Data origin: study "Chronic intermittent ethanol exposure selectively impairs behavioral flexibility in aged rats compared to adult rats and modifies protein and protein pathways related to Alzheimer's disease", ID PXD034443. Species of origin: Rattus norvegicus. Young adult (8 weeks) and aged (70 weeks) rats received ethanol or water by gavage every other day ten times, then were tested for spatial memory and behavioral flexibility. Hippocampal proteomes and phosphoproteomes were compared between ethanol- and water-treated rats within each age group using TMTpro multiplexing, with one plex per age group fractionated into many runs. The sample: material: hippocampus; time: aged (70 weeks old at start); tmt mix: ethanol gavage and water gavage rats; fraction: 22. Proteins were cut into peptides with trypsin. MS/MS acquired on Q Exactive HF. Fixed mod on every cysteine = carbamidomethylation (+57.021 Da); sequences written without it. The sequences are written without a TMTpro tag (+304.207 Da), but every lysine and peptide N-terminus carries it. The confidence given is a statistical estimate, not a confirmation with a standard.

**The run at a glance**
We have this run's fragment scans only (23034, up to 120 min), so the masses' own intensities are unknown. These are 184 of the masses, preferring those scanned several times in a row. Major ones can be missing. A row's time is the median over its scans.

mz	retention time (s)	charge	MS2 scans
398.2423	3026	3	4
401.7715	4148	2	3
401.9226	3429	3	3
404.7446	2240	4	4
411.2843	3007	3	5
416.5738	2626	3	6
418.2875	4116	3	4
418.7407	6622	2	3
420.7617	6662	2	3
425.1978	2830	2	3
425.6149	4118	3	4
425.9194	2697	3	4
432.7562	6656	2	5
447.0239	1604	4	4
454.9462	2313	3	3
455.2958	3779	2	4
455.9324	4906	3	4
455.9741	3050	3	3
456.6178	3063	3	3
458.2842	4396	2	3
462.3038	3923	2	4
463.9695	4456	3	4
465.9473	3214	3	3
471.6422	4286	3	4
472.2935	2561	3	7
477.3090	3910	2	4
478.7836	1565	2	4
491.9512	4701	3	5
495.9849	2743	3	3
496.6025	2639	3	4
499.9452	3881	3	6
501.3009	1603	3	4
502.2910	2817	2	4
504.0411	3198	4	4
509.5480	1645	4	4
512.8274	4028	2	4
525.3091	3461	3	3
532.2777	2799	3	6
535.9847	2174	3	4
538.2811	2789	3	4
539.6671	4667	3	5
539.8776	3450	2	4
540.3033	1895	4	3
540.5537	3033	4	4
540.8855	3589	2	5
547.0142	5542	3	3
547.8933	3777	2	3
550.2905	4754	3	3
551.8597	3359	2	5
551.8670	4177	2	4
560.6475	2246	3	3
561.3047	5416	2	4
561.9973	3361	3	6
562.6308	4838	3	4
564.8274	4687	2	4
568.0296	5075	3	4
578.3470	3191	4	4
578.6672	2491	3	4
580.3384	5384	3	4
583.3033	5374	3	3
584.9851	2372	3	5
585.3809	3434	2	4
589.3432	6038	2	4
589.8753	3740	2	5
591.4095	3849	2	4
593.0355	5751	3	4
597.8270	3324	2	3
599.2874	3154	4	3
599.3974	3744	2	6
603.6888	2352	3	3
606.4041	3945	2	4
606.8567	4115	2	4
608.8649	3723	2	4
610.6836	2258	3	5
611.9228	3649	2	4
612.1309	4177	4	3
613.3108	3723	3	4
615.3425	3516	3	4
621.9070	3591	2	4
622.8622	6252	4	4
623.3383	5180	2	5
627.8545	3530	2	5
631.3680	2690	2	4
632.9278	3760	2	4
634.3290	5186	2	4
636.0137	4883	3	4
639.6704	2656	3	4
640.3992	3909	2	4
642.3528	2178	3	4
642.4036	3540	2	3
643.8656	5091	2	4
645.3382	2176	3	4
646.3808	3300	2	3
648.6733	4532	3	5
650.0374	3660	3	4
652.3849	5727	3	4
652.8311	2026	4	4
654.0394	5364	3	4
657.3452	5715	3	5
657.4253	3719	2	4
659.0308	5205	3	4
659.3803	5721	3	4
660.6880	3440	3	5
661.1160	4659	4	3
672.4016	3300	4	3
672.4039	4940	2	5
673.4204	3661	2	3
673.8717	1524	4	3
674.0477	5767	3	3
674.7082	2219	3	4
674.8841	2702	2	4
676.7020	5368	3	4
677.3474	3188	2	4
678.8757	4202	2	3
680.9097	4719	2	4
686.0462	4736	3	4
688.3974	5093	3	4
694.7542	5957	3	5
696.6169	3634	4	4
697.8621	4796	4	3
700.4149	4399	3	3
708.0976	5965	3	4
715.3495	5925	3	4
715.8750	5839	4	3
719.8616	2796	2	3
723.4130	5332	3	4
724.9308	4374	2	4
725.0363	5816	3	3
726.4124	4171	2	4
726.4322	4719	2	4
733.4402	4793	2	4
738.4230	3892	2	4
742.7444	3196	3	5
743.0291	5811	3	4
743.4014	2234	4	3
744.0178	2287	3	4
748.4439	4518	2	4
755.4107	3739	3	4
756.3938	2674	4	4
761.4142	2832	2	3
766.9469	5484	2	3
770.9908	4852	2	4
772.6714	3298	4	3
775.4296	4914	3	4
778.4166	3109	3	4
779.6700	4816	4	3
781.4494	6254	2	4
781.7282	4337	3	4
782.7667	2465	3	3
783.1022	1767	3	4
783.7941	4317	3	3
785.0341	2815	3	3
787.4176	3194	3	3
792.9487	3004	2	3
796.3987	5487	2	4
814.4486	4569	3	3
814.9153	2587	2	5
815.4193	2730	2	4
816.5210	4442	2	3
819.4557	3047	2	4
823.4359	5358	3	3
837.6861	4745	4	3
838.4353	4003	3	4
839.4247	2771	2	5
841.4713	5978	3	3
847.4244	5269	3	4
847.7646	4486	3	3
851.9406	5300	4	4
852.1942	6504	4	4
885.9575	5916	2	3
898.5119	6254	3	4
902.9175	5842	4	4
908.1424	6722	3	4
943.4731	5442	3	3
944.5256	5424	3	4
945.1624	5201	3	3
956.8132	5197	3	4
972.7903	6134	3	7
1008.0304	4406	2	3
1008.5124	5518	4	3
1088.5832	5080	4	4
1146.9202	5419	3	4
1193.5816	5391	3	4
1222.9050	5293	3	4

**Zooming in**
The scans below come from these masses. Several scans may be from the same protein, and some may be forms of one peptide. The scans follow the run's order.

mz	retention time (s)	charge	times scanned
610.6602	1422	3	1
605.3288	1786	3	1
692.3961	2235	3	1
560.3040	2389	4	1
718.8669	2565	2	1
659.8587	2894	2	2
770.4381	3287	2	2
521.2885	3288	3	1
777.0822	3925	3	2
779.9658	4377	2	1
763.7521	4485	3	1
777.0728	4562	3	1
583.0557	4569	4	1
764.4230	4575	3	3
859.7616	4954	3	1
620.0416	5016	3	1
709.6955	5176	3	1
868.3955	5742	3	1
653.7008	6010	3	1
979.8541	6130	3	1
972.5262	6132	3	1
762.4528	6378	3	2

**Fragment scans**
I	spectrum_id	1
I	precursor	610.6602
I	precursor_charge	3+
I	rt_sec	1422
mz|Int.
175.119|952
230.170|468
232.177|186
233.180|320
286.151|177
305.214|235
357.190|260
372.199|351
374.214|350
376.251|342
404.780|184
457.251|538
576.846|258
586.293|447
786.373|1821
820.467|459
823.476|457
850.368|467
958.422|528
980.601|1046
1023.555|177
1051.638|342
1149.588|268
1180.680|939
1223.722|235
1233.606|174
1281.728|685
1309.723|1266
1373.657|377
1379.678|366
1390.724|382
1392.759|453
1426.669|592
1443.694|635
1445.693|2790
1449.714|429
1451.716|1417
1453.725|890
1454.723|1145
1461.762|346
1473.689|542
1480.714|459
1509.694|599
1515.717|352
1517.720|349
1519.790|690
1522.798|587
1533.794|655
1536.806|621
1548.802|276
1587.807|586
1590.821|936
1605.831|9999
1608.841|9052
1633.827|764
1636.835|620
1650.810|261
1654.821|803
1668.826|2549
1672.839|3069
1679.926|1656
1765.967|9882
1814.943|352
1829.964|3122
Plausible peptides: {"AKGDAEEM[+15.9949]AQR": "good"}
Ions assigned:
175.119  y1
286.151  y2-NH3
305.214  cleaved tag
357.190  y3-NH3
374.214  y3
376.251  b1
404.780  b2^2
457.251  y4-CH4SO
586.293  y5-CH4SO
786.373  y7-CH4SO
850.368  y7
958.422  y9-CH4SO
980.601  b4
1051.638  b5
1180.680  b6
1281.728  a7
1309.723  b7
1390.724  y10-CH4SO
1392.759  b8-CH4SO
1454.723  y10
1829.964  parent

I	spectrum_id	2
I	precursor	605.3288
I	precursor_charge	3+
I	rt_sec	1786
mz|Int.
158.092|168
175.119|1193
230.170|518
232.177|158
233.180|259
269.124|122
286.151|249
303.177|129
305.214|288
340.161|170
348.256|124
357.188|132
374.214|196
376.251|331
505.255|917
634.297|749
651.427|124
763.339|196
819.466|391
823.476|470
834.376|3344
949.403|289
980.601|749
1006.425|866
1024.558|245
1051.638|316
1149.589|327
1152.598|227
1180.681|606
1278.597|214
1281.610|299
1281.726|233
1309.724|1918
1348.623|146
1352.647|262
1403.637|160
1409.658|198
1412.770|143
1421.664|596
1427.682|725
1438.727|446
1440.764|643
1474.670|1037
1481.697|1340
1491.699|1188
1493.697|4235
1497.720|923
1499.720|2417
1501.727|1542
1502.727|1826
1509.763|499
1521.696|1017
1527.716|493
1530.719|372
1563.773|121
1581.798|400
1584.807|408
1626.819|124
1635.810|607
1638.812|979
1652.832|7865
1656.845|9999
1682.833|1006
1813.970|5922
Relative to scan 1, the neutral mass is about 15.99 Da lighter. The peaks in common include that scan's b1, b4, b5, b6, b7, y1 and y3. Shifted by that mass: scan 1's y7 to 834.376, y10 to 1438.727.
Plausible peptides: {"AKGDAEEMAQR": "firm"}
Ions assigned:
158.092  y1-NH3
175.119  y1
286.151  y2-NH3
303.177  y2
305.214  cleaved tag
348.256  a1
357.188  y3-NH3
374.214  y3
376.251  b1
505.255  y4
634.297  y5
763.339  y6
834.376  y7
949.403  y8
980.601  b4
1006.425  y9
1051.638  b5
1180.681  b6
1281.726  a7
1309.724  b7
1412.770  a8
1438.727  y10
1440.764  b8
1813.970  parent

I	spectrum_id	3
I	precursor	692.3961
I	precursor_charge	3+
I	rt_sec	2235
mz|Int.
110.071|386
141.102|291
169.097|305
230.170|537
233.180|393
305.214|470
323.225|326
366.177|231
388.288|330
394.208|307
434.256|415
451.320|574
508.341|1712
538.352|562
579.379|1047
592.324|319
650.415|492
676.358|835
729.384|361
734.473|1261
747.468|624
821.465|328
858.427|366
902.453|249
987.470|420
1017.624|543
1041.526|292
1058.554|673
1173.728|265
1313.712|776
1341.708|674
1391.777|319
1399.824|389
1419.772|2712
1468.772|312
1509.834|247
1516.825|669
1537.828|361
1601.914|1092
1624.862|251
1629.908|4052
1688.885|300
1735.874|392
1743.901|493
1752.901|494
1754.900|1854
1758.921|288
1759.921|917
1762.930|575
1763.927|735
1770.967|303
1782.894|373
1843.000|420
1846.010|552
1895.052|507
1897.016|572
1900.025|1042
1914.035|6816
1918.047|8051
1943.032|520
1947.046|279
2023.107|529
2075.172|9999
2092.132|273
Plausible peptides: {"EQNPERPSVPVSK": "good"}
Ions assigned:
305.214  cleaved tag
434.256  b1
451.320  y1
538.352  y2
676.358  b3
734.473  y4
821.465  y12^2
902.453  b5
1017.624  y7
1041.526  b6-NH3
1058.554  b6
1173.728  y8
1313.712  a9
1341.708  b9
1399.824  y10
1509.834  a11
1537.828  b11
1624.862  b12
2075.172  parent

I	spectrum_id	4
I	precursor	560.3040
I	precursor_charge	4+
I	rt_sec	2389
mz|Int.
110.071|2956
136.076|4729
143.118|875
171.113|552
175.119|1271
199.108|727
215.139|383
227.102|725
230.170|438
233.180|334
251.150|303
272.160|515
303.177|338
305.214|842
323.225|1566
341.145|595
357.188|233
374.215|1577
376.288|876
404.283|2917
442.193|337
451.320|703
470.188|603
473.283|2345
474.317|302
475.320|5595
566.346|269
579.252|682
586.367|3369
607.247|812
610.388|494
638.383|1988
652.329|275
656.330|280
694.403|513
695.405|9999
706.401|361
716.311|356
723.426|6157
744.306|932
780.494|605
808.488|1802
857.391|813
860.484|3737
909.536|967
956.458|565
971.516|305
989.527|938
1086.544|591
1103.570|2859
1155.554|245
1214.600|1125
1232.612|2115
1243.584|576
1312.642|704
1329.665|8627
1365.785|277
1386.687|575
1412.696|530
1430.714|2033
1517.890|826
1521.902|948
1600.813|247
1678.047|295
Plausible peptides: {"VAYGITPENEHHLVAQR": "firm"}
Ions assigned:
110.071  imm(H)
136.076  imm(Y)
143.118  GI-CO internal
171.113  GI internal
175.119  y1
199.108  TP internal
215.139  IT internal
227.102  PE internal
251.150  HL internal
272.160  GIT internal
303.177  y2
305.214  cleaved tag
341.145  PEN internal
357.188  y3-NH3
374.215  y3
376.288  a1
404.283  b1
442.193  TPEN internal
470.188  PENE internal
473.283  y4
475.320  b2
586.367  y5
607.247  PENEH internal
610.388  a3
638.383  b3
656.330  y11-H2O^2
695.405  b4
706.401  y6-NH3
723.426  y6
744.306  PENEHH internal
780.494  a5
808.488  b5
860.484  y7
909.536  b6
971.516  y8-H2O
989.527  y8
1086.544  y9-NH3
1103.570  y9
1214.600  y10-H2O
1232.612  y10
1312.642  y11-NH3
1329.665  y11
1412.696  y12-H2O
1430.714  y12
1600.813  y14

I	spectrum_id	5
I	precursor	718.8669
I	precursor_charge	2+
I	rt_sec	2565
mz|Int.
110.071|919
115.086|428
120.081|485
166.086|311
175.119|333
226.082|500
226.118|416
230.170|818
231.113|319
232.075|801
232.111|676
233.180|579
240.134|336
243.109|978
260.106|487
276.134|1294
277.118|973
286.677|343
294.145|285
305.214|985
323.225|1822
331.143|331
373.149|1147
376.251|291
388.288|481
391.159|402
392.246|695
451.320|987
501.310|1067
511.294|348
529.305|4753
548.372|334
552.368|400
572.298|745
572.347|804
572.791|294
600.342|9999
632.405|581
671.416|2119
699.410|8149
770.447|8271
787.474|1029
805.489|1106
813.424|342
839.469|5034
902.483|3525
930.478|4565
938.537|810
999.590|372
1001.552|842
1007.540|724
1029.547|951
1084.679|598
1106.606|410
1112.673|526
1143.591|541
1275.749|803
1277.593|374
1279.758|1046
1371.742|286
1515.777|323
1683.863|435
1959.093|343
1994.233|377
Plausible peptides: {"SHAVACVNQF": "firm"}
Ions assigned:
110.071  imm(H)
120.081  imm(F)
166.086  y1
232.075  AC internal
232.111  CV-CO internal
243.109  NQ internal
260.106  CV internal
276.134  y2-H2O
277.118  y2-NH3
294.145  y2
305.214  cleaved tag
331.143  VAC internal
391.159  y3-NH3
392.246  b1
501.310  a2
511.294  b2-H2O
529.305  b2
572.298  b8^2
572.347  a3
600.342  b3
671.416  a4
699.410  b4
770.447  b5
902.483  a6
930.478  b6
1001.552  a7
1029.547  b7
1143.591  b8

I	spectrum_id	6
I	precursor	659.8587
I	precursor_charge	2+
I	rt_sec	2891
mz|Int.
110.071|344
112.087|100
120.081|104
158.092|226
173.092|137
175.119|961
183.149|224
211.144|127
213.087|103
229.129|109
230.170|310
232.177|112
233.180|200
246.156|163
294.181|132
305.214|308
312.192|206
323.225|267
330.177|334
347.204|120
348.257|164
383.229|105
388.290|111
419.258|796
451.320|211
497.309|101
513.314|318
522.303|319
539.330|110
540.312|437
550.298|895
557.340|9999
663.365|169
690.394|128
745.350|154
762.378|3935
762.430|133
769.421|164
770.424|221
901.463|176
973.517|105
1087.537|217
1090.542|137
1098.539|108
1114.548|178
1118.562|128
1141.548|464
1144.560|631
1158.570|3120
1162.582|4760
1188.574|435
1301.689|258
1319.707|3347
Plausible peptides: {"NMPDPITAR": "firm"}
Ions assigned:
112.087  imm(R-NH3)
158.092  y1-NH3
173.092  TA internal
175.119  y1
183.149  PI-CO internal
211.144  PI internal
213.087  PD internal
229.129  y2-NH3
246.156  y2
294.181  PIT-H2O internal
305.214  cleaved tag
312.192  PIT internal
330.177  y3-NH3
347.204  y3
383.229  PITA internal
419.258  b1
522.303  a2
539.330  y5-H2O
540.312  y5-NH3
550.298  b2
557.340  y5
745.350  b4-NH3
762.378  b4
769.421  y7

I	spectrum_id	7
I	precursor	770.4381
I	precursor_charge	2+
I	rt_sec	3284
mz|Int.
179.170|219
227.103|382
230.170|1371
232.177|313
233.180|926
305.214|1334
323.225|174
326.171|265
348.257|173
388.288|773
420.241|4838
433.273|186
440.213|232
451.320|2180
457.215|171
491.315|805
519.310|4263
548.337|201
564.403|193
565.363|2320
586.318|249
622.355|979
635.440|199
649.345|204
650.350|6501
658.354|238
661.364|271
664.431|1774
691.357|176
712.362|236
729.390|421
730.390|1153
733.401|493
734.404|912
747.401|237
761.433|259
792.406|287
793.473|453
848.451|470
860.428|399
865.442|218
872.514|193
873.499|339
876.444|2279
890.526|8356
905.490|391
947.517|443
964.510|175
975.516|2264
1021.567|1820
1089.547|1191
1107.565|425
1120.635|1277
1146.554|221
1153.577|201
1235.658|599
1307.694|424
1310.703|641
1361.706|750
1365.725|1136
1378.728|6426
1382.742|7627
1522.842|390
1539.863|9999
Plausible peptides: {"DVMPEVNK": "firm"}
Ions assigned:
227.103  PE internal
305.214  cleaved tag
326.171  PEV internal
420.241  b1
440.213  PEVN internal
451.320  y1
491.315  a2
519.310  b2
548.337  y2-NH3
565.363  y2
622.355  a3
650.350  b3
664.431  y3
729.390  b4-H2O
747.401  b4
761.433  parent-H2O^2
793.473  y4
848.451  a5
872.514  y5-H2O
873.499  y5-NH3
876.444  b5
890.526  y5
947.517  a6
975.516  b6
1021.567  y6
1089.547  b7
1120.635  y7
1539.863  parent

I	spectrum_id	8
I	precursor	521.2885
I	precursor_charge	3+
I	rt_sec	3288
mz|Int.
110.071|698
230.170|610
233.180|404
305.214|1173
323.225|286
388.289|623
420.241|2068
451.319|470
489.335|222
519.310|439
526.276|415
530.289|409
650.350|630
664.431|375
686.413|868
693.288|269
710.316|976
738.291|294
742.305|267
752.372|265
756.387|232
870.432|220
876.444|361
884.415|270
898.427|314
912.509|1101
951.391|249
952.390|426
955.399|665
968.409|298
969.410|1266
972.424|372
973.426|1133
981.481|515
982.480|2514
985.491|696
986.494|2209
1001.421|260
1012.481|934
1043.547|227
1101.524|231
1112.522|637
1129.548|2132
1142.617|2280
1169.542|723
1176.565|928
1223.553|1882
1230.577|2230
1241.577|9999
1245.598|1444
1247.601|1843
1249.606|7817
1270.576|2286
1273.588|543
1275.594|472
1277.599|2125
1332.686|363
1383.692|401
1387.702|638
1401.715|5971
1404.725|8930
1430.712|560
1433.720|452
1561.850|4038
Plausible peptides: {"DVMPEVNK with a sodium ion in place of a proton (+21.982 Da); the site is not settled": "tentative"}
Ions assigned:
305.214  cleaved tag
420.241  b1
451.319  y1
519.310  b2
650.350  b3
664.431  y3
870.432  a5
898.427  b5
912.509  y5
1043.547  y6
1142.617  y7
1561.850  parent

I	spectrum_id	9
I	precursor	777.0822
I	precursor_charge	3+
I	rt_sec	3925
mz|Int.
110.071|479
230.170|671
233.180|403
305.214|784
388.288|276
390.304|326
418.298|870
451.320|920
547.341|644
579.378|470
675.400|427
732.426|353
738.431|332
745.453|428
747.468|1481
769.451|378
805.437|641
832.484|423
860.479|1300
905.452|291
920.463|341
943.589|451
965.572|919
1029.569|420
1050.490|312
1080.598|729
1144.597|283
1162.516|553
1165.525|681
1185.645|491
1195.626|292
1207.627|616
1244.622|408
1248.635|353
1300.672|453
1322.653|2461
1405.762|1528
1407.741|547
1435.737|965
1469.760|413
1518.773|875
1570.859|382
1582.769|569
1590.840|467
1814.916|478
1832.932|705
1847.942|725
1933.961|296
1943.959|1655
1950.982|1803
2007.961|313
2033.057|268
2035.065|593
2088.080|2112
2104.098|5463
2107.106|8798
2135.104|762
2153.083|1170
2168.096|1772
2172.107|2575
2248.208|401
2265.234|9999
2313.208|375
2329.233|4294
Plausible peptides: {"LEQGQPIDDLM[+15.9949]PAQK with a sodium ion in place of a proton (+21.982 Da) (unlocalised)": "good"}
Ions assigned:
305.214  cleaved tag
390.304  a1
418.298  b1
451.320  y1
547.341  b2
579.378  y2
675.400  b3
732.426  b4
747.468  y4
832.484  a5
860.479  b5
943.589  y6-CH4SO
1080.598  y7-CH4SO
1144.597  y7
1185.645  b8
1195.626  y8-CH4SO
1322.653  b9
1405.762  y10-CH4SO
1407.741  a10
1435.737  b10
1469.760  y10
1518.773  b11-CH4SO
1582.769  b11
1590.840  y12-CH4SO
1814.916  b14-CH4SO
1847.942  y14-CH4SO
2329.233  parent

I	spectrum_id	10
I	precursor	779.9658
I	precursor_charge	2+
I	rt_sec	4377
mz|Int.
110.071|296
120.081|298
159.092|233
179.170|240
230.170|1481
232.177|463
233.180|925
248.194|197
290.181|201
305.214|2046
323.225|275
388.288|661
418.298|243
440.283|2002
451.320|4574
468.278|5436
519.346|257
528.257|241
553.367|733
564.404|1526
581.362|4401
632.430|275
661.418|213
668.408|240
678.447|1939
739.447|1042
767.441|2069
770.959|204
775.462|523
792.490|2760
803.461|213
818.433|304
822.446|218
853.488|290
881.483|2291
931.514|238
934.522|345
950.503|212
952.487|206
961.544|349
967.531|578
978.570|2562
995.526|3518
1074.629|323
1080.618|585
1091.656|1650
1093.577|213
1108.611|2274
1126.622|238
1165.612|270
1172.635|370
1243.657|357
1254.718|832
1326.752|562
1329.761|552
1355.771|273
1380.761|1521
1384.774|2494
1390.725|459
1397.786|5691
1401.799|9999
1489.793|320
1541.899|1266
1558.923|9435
Plausible peptides: {"YLWNNIK": "firm"}
Ions assigned:
159.092  imm(W)
305.214  cleaved tag
440.283  a1
451.320  y1
468.278  b1
528.257  LWNN internal
553.367  a2
564.404  y2
581.362  b2
661.418  y3-NH3
678.447  y3
739.447  a3
767.441  b3
770.959  parent-H2O^2
775.462  y4-NH3
792.490  y4
853.488  a4
881.483  b4
961.544  y5-NH3
967.531  a5
978.570  y5
995.526  b5
1074.629  y6-NH3
1080.618  a6
1091.656  y6
1108.611  b6
1558.923  parent

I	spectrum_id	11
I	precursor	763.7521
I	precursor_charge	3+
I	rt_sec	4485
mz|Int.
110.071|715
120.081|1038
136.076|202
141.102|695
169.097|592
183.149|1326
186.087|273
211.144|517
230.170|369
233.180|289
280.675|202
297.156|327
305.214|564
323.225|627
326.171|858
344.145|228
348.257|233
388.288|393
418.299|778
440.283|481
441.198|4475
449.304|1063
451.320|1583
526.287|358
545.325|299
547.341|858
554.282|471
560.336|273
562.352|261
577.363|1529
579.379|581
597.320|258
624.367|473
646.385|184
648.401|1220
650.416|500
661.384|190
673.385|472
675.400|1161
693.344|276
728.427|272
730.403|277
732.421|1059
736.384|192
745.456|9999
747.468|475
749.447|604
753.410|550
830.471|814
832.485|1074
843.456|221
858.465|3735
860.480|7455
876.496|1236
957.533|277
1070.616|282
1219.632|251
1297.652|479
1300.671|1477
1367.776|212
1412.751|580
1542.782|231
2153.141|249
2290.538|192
Plausible peptides: {"LEQGQPIDD[-18.0106]LM[+15.9949]PAQK": "speculative", "LEQGQPID[-18.0106]DLM[+15.9949]PAQK": "speculative"}
Same sequence; the site is what is uncertain.
Ions assigned, taking the likeliest candidate:
297.156  PAQ internal
305.214  cleaved tag
326.171  PID internal
418.299  b1
451.320  y1
547.341  b2
562.352  y2-NH3
579.379  y2
650.416  y3
675.400  b3
732.421  b4
747.468  y4
832.485  a5
843.456  b5-NH3
860.480  b5
957.533  b6
1070.616  b7
1219.632  y8
1412.751  y10-NH3
1542.782  b11

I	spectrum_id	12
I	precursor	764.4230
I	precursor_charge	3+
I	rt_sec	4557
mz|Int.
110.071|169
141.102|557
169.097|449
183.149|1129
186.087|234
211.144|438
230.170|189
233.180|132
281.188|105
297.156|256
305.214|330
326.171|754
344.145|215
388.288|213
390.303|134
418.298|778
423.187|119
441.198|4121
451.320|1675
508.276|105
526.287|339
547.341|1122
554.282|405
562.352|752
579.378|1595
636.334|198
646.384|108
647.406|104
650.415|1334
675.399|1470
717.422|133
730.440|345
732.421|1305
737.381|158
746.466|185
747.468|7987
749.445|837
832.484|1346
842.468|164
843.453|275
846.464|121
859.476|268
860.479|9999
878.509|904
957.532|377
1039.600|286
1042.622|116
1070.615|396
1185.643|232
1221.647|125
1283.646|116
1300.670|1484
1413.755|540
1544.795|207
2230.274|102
Against scan 9, this peptide measures about 37.98 Da lighter. Shared peaks include that scan's b2, b3, b4, b5, b8, y1, y2 and y4. Shifted by that mass: scan 9's b11 to 1544.795.
Plausible peptides: {"LEQGQPIDDLMPAQK": "firm"}
Ions assigned:
141.102  PA-CO internal
169.097  PA internal
183.149  PI-CO internal
186.087  QG internal
211.144  PI internal
297.156  PAQ internal
305.214  cleaved tag
326.171  PID internal
344.145  IDD internal
390.303  a1
418.298  b1
441.198  PIDD internal
451.320  y1
547.341  b2
554.282  PIDDL internal
562.352  y2-NH3
579.378  y2
647.406  a3
650.415  y3
675.399  b3
730.440  y4-NH3
732.421  b4
747.468  y4
832.484  a5
842.468  b5-H2O
843.453  b5-NH3
860.479  b5
878.509  y5
957.532  b6
1042.622  a7
1070.615  b7
1185.643  b8
1221.647  y8
1283.646  b9-NH3
1300.670  b9
1413.755  b10
1544.795  b11

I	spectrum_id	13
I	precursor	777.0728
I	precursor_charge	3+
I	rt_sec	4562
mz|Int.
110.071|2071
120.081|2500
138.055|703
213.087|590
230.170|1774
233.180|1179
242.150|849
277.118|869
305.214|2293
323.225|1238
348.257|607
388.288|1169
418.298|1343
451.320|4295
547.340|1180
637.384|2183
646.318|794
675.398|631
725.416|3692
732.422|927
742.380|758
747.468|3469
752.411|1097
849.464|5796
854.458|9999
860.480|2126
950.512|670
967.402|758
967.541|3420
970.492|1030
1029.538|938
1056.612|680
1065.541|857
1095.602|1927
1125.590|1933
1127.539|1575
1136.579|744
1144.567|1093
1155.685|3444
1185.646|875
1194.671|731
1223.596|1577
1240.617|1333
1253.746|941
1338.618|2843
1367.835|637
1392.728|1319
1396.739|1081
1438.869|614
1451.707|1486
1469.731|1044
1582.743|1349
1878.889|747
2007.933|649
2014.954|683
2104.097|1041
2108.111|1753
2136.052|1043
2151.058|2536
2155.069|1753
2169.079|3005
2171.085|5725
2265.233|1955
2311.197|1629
Against scan 12, this peptide measures about 37.95 Da heavier. The peaks in common include that scan's b1, b2, b3, b4, b5, b8, y1 and y4. Moved by the same mass: scan 12's b9 to 1338.618, b10 to 1451.707, b11 to 1582.743.
Plausible peptides: {"LEQGQPIDDLMPAQK and a calcium ion in place of two protons (+37.947 Da), position not fixed by the fragments": "good"}
Ions assigned:
305.214  cleaved tag
418.298  b1
451.320  y1
547.340  b2
675.398  b3
732.422  b4
747.468  y4
860.480  b5
1127.539  y7-NH3
1144.567  y7
1185.646  b8
1338.618  b9
1451.707  b10
1469.731  y10
1582.743  b11
1878.889  b14

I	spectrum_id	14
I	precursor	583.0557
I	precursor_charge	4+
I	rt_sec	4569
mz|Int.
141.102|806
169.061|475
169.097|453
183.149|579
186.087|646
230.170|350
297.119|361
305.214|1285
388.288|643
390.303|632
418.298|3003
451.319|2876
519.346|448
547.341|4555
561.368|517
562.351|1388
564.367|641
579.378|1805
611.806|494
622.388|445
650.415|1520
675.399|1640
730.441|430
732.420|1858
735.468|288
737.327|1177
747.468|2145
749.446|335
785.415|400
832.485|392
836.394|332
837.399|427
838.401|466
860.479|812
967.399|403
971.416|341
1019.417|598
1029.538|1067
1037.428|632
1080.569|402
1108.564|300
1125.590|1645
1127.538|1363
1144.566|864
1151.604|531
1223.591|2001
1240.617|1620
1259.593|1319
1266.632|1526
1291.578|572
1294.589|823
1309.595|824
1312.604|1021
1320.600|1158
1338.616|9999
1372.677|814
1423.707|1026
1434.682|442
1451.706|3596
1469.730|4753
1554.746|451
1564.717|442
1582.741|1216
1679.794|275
Same neutral mass as scan 13, at another charge and at about the same time. A modification may sit on another residue here, which would move the fragments between the two sites. The peaks in common include scan 13's b4, b5, b9, b10, b11, y1, y4 and y10.
Plausible peptides: {"LEQGQPIDDLMPAQK + a calcium ion in place of two protons (+37.947 Da) (site open)": "good"}
Ions assigned:
141.102  PA-CO internal
169.097  PA internal
186.087  QG internal
305.214  cleaved tag
390.303  a1
418.298  b1
451.319  y1
519.346  a2
547.341  b2
561.368  y2-H2O
562.351  y2-NH3
579.378  y2
650.415  y3
675.399  b3
730.441  y4-NH3
732.420  b4
747.468  y4
832.485  a5
860.479  b5
1223.591  b8
1259.593  y8
1320.600  b9-H2O
1338.616  b9
1372.677  y9
1423.707  a10
1434.682  b10-NH3
1451.706  b10
1469.730  y10
1554.746  a11
1564.717  b11-H2O
1582.741  b11
1679.794  b12

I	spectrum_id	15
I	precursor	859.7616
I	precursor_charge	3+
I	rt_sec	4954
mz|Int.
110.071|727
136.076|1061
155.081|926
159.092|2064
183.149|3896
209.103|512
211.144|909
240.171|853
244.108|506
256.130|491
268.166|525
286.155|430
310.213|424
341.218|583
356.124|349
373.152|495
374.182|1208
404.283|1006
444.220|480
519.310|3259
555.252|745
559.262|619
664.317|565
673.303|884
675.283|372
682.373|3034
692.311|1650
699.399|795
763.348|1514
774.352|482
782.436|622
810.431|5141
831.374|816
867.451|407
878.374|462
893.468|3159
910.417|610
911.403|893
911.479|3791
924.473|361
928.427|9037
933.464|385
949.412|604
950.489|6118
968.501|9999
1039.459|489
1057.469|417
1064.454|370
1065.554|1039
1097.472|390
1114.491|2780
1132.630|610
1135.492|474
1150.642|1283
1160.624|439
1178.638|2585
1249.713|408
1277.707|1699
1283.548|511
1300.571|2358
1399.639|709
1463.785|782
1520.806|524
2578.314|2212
Plausible peptides: {"VDYQTGPIVWGEPGTNGQHAF": "firm"}
Ions assigned:
110.071  imm(H)
136.076  imm(Y)
155.081  GP internal
159.092  imm(W)
183.149  PI-CO internal
209.103  HA internal
211.144  PI internal
244.108  WG internal
256.130  TGP internal
268.166  GPI internal
286.155  VW internal
310.213  PIV internal
373.152  WGE internal
374.182  y3
404.283  b1
519.310  b2
555.252  PGTNGQ internal
559.262  y5
673.303  y6
682.373  b3
774.352  y7
782.436  a4
810.431  b4
831.374  y8
893.468  b5-H2O
910.417  y9-H2O
911.403  y9-NH3
911.479  b5
928.427  y9
950.489  b6-H2O
968.501  b6
1039.459  y10-H2O
1057.469  y10
1065.554  b7
1097.472  y11-NH3
1114.491  y11
1150.642  a8
1160.624  b8-H2O
1178.638  b8
1249.713  a9
1277.707  b9
1283.548  y12-NH3
1300.571  y12
1399.639  y13
1463.785  b10
1520.806  b11

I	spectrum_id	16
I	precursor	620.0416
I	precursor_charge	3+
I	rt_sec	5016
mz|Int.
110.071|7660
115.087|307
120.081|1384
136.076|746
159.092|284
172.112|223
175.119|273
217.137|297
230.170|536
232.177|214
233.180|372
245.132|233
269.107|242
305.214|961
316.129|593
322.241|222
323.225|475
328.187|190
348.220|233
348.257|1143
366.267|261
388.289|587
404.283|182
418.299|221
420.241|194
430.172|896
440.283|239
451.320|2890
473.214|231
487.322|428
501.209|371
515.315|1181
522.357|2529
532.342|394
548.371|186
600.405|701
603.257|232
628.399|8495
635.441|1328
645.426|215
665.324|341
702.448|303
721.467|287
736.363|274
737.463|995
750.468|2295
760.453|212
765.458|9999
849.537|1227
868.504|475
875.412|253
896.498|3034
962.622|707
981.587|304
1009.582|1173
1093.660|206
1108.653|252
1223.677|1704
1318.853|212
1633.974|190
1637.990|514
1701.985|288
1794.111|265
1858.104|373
Plausible peptides: {"E[-18.0106]VLHMLVDLAK": "good", "VE[-18.0106]LHMLVDLAK": "speculative"}
The peaks leave doubt about the order of one residue pair.
Ions assigned, taking the likeliest candidate:
110.071  imm(H)
217.137  ML-CO internal
245.132  ML internal
269.107  HM internal
305.214  cleaved tag
328.187  LVD internal
451.320  y1
487.322  a2
515.315  b2
522.357  y2
600.405  a3
628.399  b3
635.441  y3
737.463  a4
750.468  y4
765.458  b4
849.537  y5
868.504  a5
896.498  b5
962.622  y6
981.587  a6
1009.582  b6
1093.660  y7
1108.653  b7
1223.677  b8
1858.104  parent

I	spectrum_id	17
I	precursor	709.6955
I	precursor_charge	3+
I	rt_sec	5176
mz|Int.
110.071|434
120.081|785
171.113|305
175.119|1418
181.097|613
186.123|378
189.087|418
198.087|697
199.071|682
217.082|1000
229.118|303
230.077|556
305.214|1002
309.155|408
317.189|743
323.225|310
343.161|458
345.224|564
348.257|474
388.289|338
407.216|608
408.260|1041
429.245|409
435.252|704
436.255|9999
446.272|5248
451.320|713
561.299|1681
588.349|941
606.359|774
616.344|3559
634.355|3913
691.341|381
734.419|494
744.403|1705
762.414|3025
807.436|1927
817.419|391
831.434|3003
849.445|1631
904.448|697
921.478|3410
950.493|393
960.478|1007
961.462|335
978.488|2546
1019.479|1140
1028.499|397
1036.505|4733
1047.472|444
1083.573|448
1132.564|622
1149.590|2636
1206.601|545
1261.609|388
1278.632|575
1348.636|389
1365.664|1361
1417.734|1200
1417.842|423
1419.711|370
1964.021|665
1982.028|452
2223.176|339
Plausible peptides: {"MPTQSELDNVFDTGLR": "firm"}
Ions assigned:
120.081  imm(F)
171.113  GL internal
175.119  y1
189.087  SE-CO internal
199.071  SE-H2O internal
217.082  SE internal
229.118  LD internal
230.077  DN internal
305.214  cleaved tag
343.161  LDN internal
345.224  y3
408.260  a1
429.245  y4-NH3
436.255  b1
446.272  y4
561.299  y5
606.359  a3
616.344  b3-H2O
634.355  b3
691.341  y6-NH3
734.419  a4
744.403  b4-H2O
762.414  b4
807.436  y7
831.434  b5-H2O
849.445  b5
904.448  y8-NH3
921.478  y8
950.493  a6
960.478  b6-H2O
961.462  b6-NH3
978.488  b6
1019.479  y9-NH3
1036.505  y9
1132.564  y10-NH3
1149.590  y10
1206.601  b8
1261.609  y11-NH3
1278.632  y11
1348.636  y12-NH3
1365.664  y12
1419.711  b10

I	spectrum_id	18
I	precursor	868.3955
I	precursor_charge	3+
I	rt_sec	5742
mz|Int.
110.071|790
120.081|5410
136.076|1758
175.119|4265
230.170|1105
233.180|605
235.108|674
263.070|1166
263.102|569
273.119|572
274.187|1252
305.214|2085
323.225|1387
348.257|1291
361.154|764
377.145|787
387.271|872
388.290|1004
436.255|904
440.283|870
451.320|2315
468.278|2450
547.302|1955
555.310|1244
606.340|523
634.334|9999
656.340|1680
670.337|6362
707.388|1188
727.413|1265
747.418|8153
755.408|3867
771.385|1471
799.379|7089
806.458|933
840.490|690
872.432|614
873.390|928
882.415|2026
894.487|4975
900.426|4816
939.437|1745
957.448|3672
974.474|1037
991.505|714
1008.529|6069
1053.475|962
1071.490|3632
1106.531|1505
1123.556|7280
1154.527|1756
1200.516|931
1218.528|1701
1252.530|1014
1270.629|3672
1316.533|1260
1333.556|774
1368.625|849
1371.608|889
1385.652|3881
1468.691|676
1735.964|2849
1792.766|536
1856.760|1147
Plausible peptides: {"YSDETGNM[+15.9949]DFDNFISCLVR": "firm"}
Ions assigned:
120.081  imm(F)
136.076  imm(Y)
175.119  y1
235.108  DF-CO internal
263.070  M[+15.9949]D internal
263.102  DF internal
273.119  TGN internal
274.187  y2
305.214  cleaved tag
361.154  ISC internal
377.145  FDN internal
387.271  y3
440.283  a1
468.278  b1
547.302  y4
555.310  b2
634.334  y5
670.337  b3
747.418  y6
771.385  a4
799.379  b4
872.432  a5
882.415  b5-H2O
894.487  y7
900.426  b5
939.437  b6-H2O
957.448  b6
991.505  y8-NH3
1008.529  y8
1053.475  b7-H2O
1071.490  b7
1106.531  y9-NH3
1123.556  y9
1154.527  b8-CH4SO
1200.516  b8-H2O
1218.528  b8
1270.629  y10
1316.533  b9-NH3
1333.556  b9
1368.625  y11-NH3
1385.652  y11
1468.691  y12-CH4SO
1792.766  b13-CH4SO
1856.760  b13

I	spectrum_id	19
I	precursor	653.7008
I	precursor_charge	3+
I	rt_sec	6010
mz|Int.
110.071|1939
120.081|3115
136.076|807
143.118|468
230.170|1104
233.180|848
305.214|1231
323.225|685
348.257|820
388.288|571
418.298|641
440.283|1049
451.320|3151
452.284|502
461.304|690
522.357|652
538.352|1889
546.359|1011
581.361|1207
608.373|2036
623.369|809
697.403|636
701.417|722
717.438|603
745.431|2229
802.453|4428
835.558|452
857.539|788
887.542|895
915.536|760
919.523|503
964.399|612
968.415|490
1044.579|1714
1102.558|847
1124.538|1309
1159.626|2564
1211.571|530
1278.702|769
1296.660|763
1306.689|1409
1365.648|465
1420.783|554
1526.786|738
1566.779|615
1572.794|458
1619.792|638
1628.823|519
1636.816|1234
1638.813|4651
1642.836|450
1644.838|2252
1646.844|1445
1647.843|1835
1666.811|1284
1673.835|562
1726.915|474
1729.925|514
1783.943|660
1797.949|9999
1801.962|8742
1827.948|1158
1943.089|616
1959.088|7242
Plausible peptides: {"FSMGFIDSIIAK with a sodium ion in place of a proton (+21.982 Da); the site is not settled": "tentative"}
Ions assigned:
120.081  imm(F)
305.214  cleaved tag
451.320  y1
452.284  b1
522.357  y2
835.558  y5
1124.538  b7
1211.571  b8
1420.783  y10
1959.088  parent

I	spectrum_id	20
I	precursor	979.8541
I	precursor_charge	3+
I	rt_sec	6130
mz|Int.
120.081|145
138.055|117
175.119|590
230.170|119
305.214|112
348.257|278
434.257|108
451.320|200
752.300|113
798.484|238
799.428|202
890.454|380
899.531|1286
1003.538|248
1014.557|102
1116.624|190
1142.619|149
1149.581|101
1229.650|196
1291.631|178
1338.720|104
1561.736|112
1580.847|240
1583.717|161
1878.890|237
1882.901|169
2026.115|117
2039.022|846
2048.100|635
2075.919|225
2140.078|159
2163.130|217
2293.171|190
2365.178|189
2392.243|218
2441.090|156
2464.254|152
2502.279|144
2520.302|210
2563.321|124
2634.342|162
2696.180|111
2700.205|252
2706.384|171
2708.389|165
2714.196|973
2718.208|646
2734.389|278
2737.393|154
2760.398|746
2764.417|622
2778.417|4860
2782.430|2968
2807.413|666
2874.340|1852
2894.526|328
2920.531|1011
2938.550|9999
Plausible peptides: {"NQVEDLLVTLEQSGADTPQVVLSR + a sodium ion in place of a proton (+21.982 Da) (site open)": "good"}
Ions assigned:
175.119  y1
305.214  cleaved tag
798.484  y7
890.454  b5
899.531  y8
1003.538  b6
1014.557  y9
1116.624  b7
1142.619  y11
1229.650  y12
1580.847  b11
2039.022  b16
2048.100  y19
2140.078  b17
2163.130  y20
2365.178  b19
2464.254  b20
2502.279  y23-NH3
2563.321  b21

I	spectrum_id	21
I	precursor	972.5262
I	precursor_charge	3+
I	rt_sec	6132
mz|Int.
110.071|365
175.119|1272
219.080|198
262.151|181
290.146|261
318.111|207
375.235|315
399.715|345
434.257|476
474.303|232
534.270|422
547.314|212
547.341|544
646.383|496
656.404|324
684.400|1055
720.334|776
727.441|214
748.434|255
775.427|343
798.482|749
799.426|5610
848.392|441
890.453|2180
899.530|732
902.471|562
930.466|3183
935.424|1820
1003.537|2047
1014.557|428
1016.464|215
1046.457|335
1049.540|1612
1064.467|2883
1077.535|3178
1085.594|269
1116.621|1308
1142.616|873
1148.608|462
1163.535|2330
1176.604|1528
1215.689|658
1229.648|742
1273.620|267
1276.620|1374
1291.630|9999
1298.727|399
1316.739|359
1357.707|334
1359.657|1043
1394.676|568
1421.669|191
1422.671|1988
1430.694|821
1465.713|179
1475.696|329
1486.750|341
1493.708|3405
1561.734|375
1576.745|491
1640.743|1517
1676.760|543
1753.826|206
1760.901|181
Compared with scan 20, this peptide measures about 21.98 Da lighter. Recurring here: that scan's b6, b7, y1, y7, y8, y9, y11 and y12.
Plausible peptides: {"NQVEDLLVTLEQSGADTPQVVLSR": "firm"}
Ions assigned:
175.119  y1
262.151  y2
375.235  y3
474.303  y4
547.314  b2
646.383  b3
684.400  y6-NH3
775.427  b4
798.482  y7
890.453  b5
899.530  y8
1003.537  b6
1014.557  y9
1085.594  y10
1116.621  b7
1142.616  y11
1215.689  b8
1229.648  y12
1298.727  b9-H2O
1316.739  b9
1357.707  y13
1486.750  y14
Looks chimeric with: ELHDMFVDMAM[+15.9949]LVESQGEMIDR, 3+, precursor 972.79. Ions: y2 290.146, y4 534.270, b2 547.341, y6 720.334, b4 799.426, y7 848.392, b5 930.466, y8 935.424, y9 1064.467, b6 1077.535, y10 1163.535, b7 1176.604, y11 1276.620, b8 1291.630, b9 1422.671, b10 1493.708, b11 1640.743, b12 1753.826

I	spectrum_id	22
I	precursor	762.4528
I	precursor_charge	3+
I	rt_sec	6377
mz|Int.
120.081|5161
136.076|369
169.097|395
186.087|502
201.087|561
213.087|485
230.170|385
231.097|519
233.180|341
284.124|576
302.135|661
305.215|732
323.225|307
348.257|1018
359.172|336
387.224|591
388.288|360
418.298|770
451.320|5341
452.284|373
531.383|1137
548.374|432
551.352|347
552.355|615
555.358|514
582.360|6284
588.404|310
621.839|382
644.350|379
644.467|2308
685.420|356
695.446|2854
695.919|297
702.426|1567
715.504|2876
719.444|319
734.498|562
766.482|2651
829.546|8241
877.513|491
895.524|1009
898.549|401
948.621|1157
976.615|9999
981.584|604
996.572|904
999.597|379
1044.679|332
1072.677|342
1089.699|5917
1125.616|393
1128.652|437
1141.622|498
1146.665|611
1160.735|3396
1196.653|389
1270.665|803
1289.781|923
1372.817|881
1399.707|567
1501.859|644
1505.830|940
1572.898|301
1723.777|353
Plausible peptides: {"ILLANFLAQ[+0.9840]TEALMK": "firm"}
Ions assigned:
120.081  imm(F)
186.087  AN internal
201.087  AQ[+0.9840] internal
213.087  Q[+0.9840]T-H2O internal
231.097  Q[+0.9840]T internal
284.124  AQ[+0.9840]T-H2O internal
302.135  AQ[+0.9840]T internal
305.215  cleaved tag
418.298  b1
451.320  y1
531.383  b2
582.360  y2
644.467  b3
695.446  y3
715.504  b4
766.482  y4
829.546  b5
877.513  y5-H2O
895.524  y5
948.621  a6
976.615  b6
996.572  y6
1072.677  b7-NH3
1089.699  b7
1125.616  y7
1160.735  b8
1196.653  y8
1289.781  b9
1372.817  b10-H2O
1501.859  b11-H2O
1572.898  b12-H2O

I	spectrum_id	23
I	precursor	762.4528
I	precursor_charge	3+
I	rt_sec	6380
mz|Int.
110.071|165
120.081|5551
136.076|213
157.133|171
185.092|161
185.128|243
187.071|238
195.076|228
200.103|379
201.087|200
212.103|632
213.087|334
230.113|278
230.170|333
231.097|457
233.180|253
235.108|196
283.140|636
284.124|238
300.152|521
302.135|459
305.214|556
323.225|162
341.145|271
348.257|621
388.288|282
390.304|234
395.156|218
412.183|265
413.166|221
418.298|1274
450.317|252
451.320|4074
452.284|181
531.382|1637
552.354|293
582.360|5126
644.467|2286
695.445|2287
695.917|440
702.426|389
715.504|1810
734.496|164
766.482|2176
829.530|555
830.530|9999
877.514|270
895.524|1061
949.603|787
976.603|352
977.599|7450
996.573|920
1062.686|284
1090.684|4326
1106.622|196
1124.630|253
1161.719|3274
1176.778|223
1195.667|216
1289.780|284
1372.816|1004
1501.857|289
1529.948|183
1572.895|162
Same precursor as scan 22 and at about the same time. A modification may sit on another residue here, which would move the fragments between the two sites. Recurring here: that scan's b4, b9, y1, y2, y3, y4, y5 and y6.
Plausible peptides: {"ILLAN[+0.9840]FLAQTEALMK": "firm"}
Ions assigned:
120.081  imm(F)
157.133  LA-CO internal
185.128  LA internal
187.071  AN[+0.9840] internal
200.103  AQ internal
201.087  EA internal
212.103  QT-H2O internal
213.087  TE-H2O internal
230.113  QT internal
231.097  TE internal
284.124  TEA-H2O internal
302.135  TEA internal
305.214  cleaved tag
390.304  a1
418.298  b1
451.320  y1
531.382  b2
582.360  y2
644.467  b3
695.445  y3
715.504  b4
766.482  y4
830.530  b5
877.514  y5-H2O
895.524  y5
949.603  a6
977.599  b6
996.573  y6
1062.686  a7
1090.684  b7
1106.622  y7-H2O
1124.630  y7
1161.719  b8
1195.667  y8
1289.780  b9
1372.816  b10-H2O
1501.857  b11-H2O
1572.895  b12-H2O

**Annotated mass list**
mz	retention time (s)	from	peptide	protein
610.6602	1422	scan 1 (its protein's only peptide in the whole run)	AKGDAEEM[+15.9949]AQR	Epb41l2 (rests on one peptide)
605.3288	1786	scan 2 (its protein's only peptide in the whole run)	AKGDAEEMAQR	Epb41l2 (rests on one peptide)
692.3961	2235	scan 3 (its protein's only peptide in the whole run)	EQNPERPSVPVSK	Rpap1 (rests on one peptide)
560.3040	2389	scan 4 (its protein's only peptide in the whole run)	VAYGITPENEHHLVAQR	Slc6a2 (rests on one peptide)
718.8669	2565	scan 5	SHAVACVNQF	Tnpo1
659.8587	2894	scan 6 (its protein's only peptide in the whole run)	NMPDPITAR	Rbbp9 (rests on one peptide)
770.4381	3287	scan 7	DVMPEVNK	Gpi
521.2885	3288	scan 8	DVMPEVNK plus a sodium ion in place of a proton (+21.982 Da), site not determined (only a guess)	Gpi, if the peptide is right
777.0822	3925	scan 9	LEQGQPIDDLM[+15.9949]PAQK + a sodium ion in place of a proton (+21.982 Da) (site open)	Ckb
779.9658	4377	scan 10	YLWNNIK	Capns1
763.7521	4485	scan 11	LEQGQPIDD[-18.0106]LM[+15.9949]PAQK (only a guess)	Ckb, if the peptide is right
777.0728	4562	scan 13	LEQGQPIDDLMPAQK plus a calcium ion in place of two protons (+37.947 Da), site not determined	Ckb
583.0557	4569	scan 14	LEQGQPIDDLMPAQK, carrying a calcium ion in place of two protons (+37.947 Da) at an undetermined site	Ckb
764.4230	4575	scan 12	LEQGQPIDDLMPAQK	Ckb
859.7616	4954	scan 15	VDYQTGPIVWGEPGTNGQHAF	Gpi
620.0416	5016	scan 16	E[-18.0106]VLHMLVDLAK	Gpi
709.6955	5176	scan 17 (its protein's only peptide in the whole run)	MPTQSELDNVFDTGLR	Atg101 (rests on one peptide)
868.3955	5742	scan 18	YSDETGNM[+15.9949]DFDNFISCLVR	Capns1
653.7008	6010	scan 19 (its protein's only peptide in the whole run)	FSMGFIDSIIAK with a sodium ion in place of a proton (+21.982 Da) (unlocalised) (only a guess)	Abcd3, if the peptide is right (rests on one peptide)
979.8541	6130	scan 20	NQVEDLLVTLEQSGADTPQVVLSR plus a sodium ion in place of a proton (+21.982 Da), site not determined	Ncstn
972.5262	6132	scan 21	NQVEDLLVTLEQSGADTPQVVLSR	Ncstn
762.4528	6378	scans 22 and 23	ILLANFLAQ[+0.9840]TEALMK	Gpi

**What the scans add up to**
- Scans 7, 15, 16, 22 and 23: 4 peptides of Glucose-6-phosphate isomerase (Gpi, Q6P6V0). These scans cover residues 63-73, 117-124, 371-391 and 424-438 of its 558 residues. Scan 8 may belong here too.
- Scans 10 and 18: 2 peptides of Calpain small subunit 1 (Capns1, Q64537). These scans cover residues 168-174 and 219-237 of its 270 residues.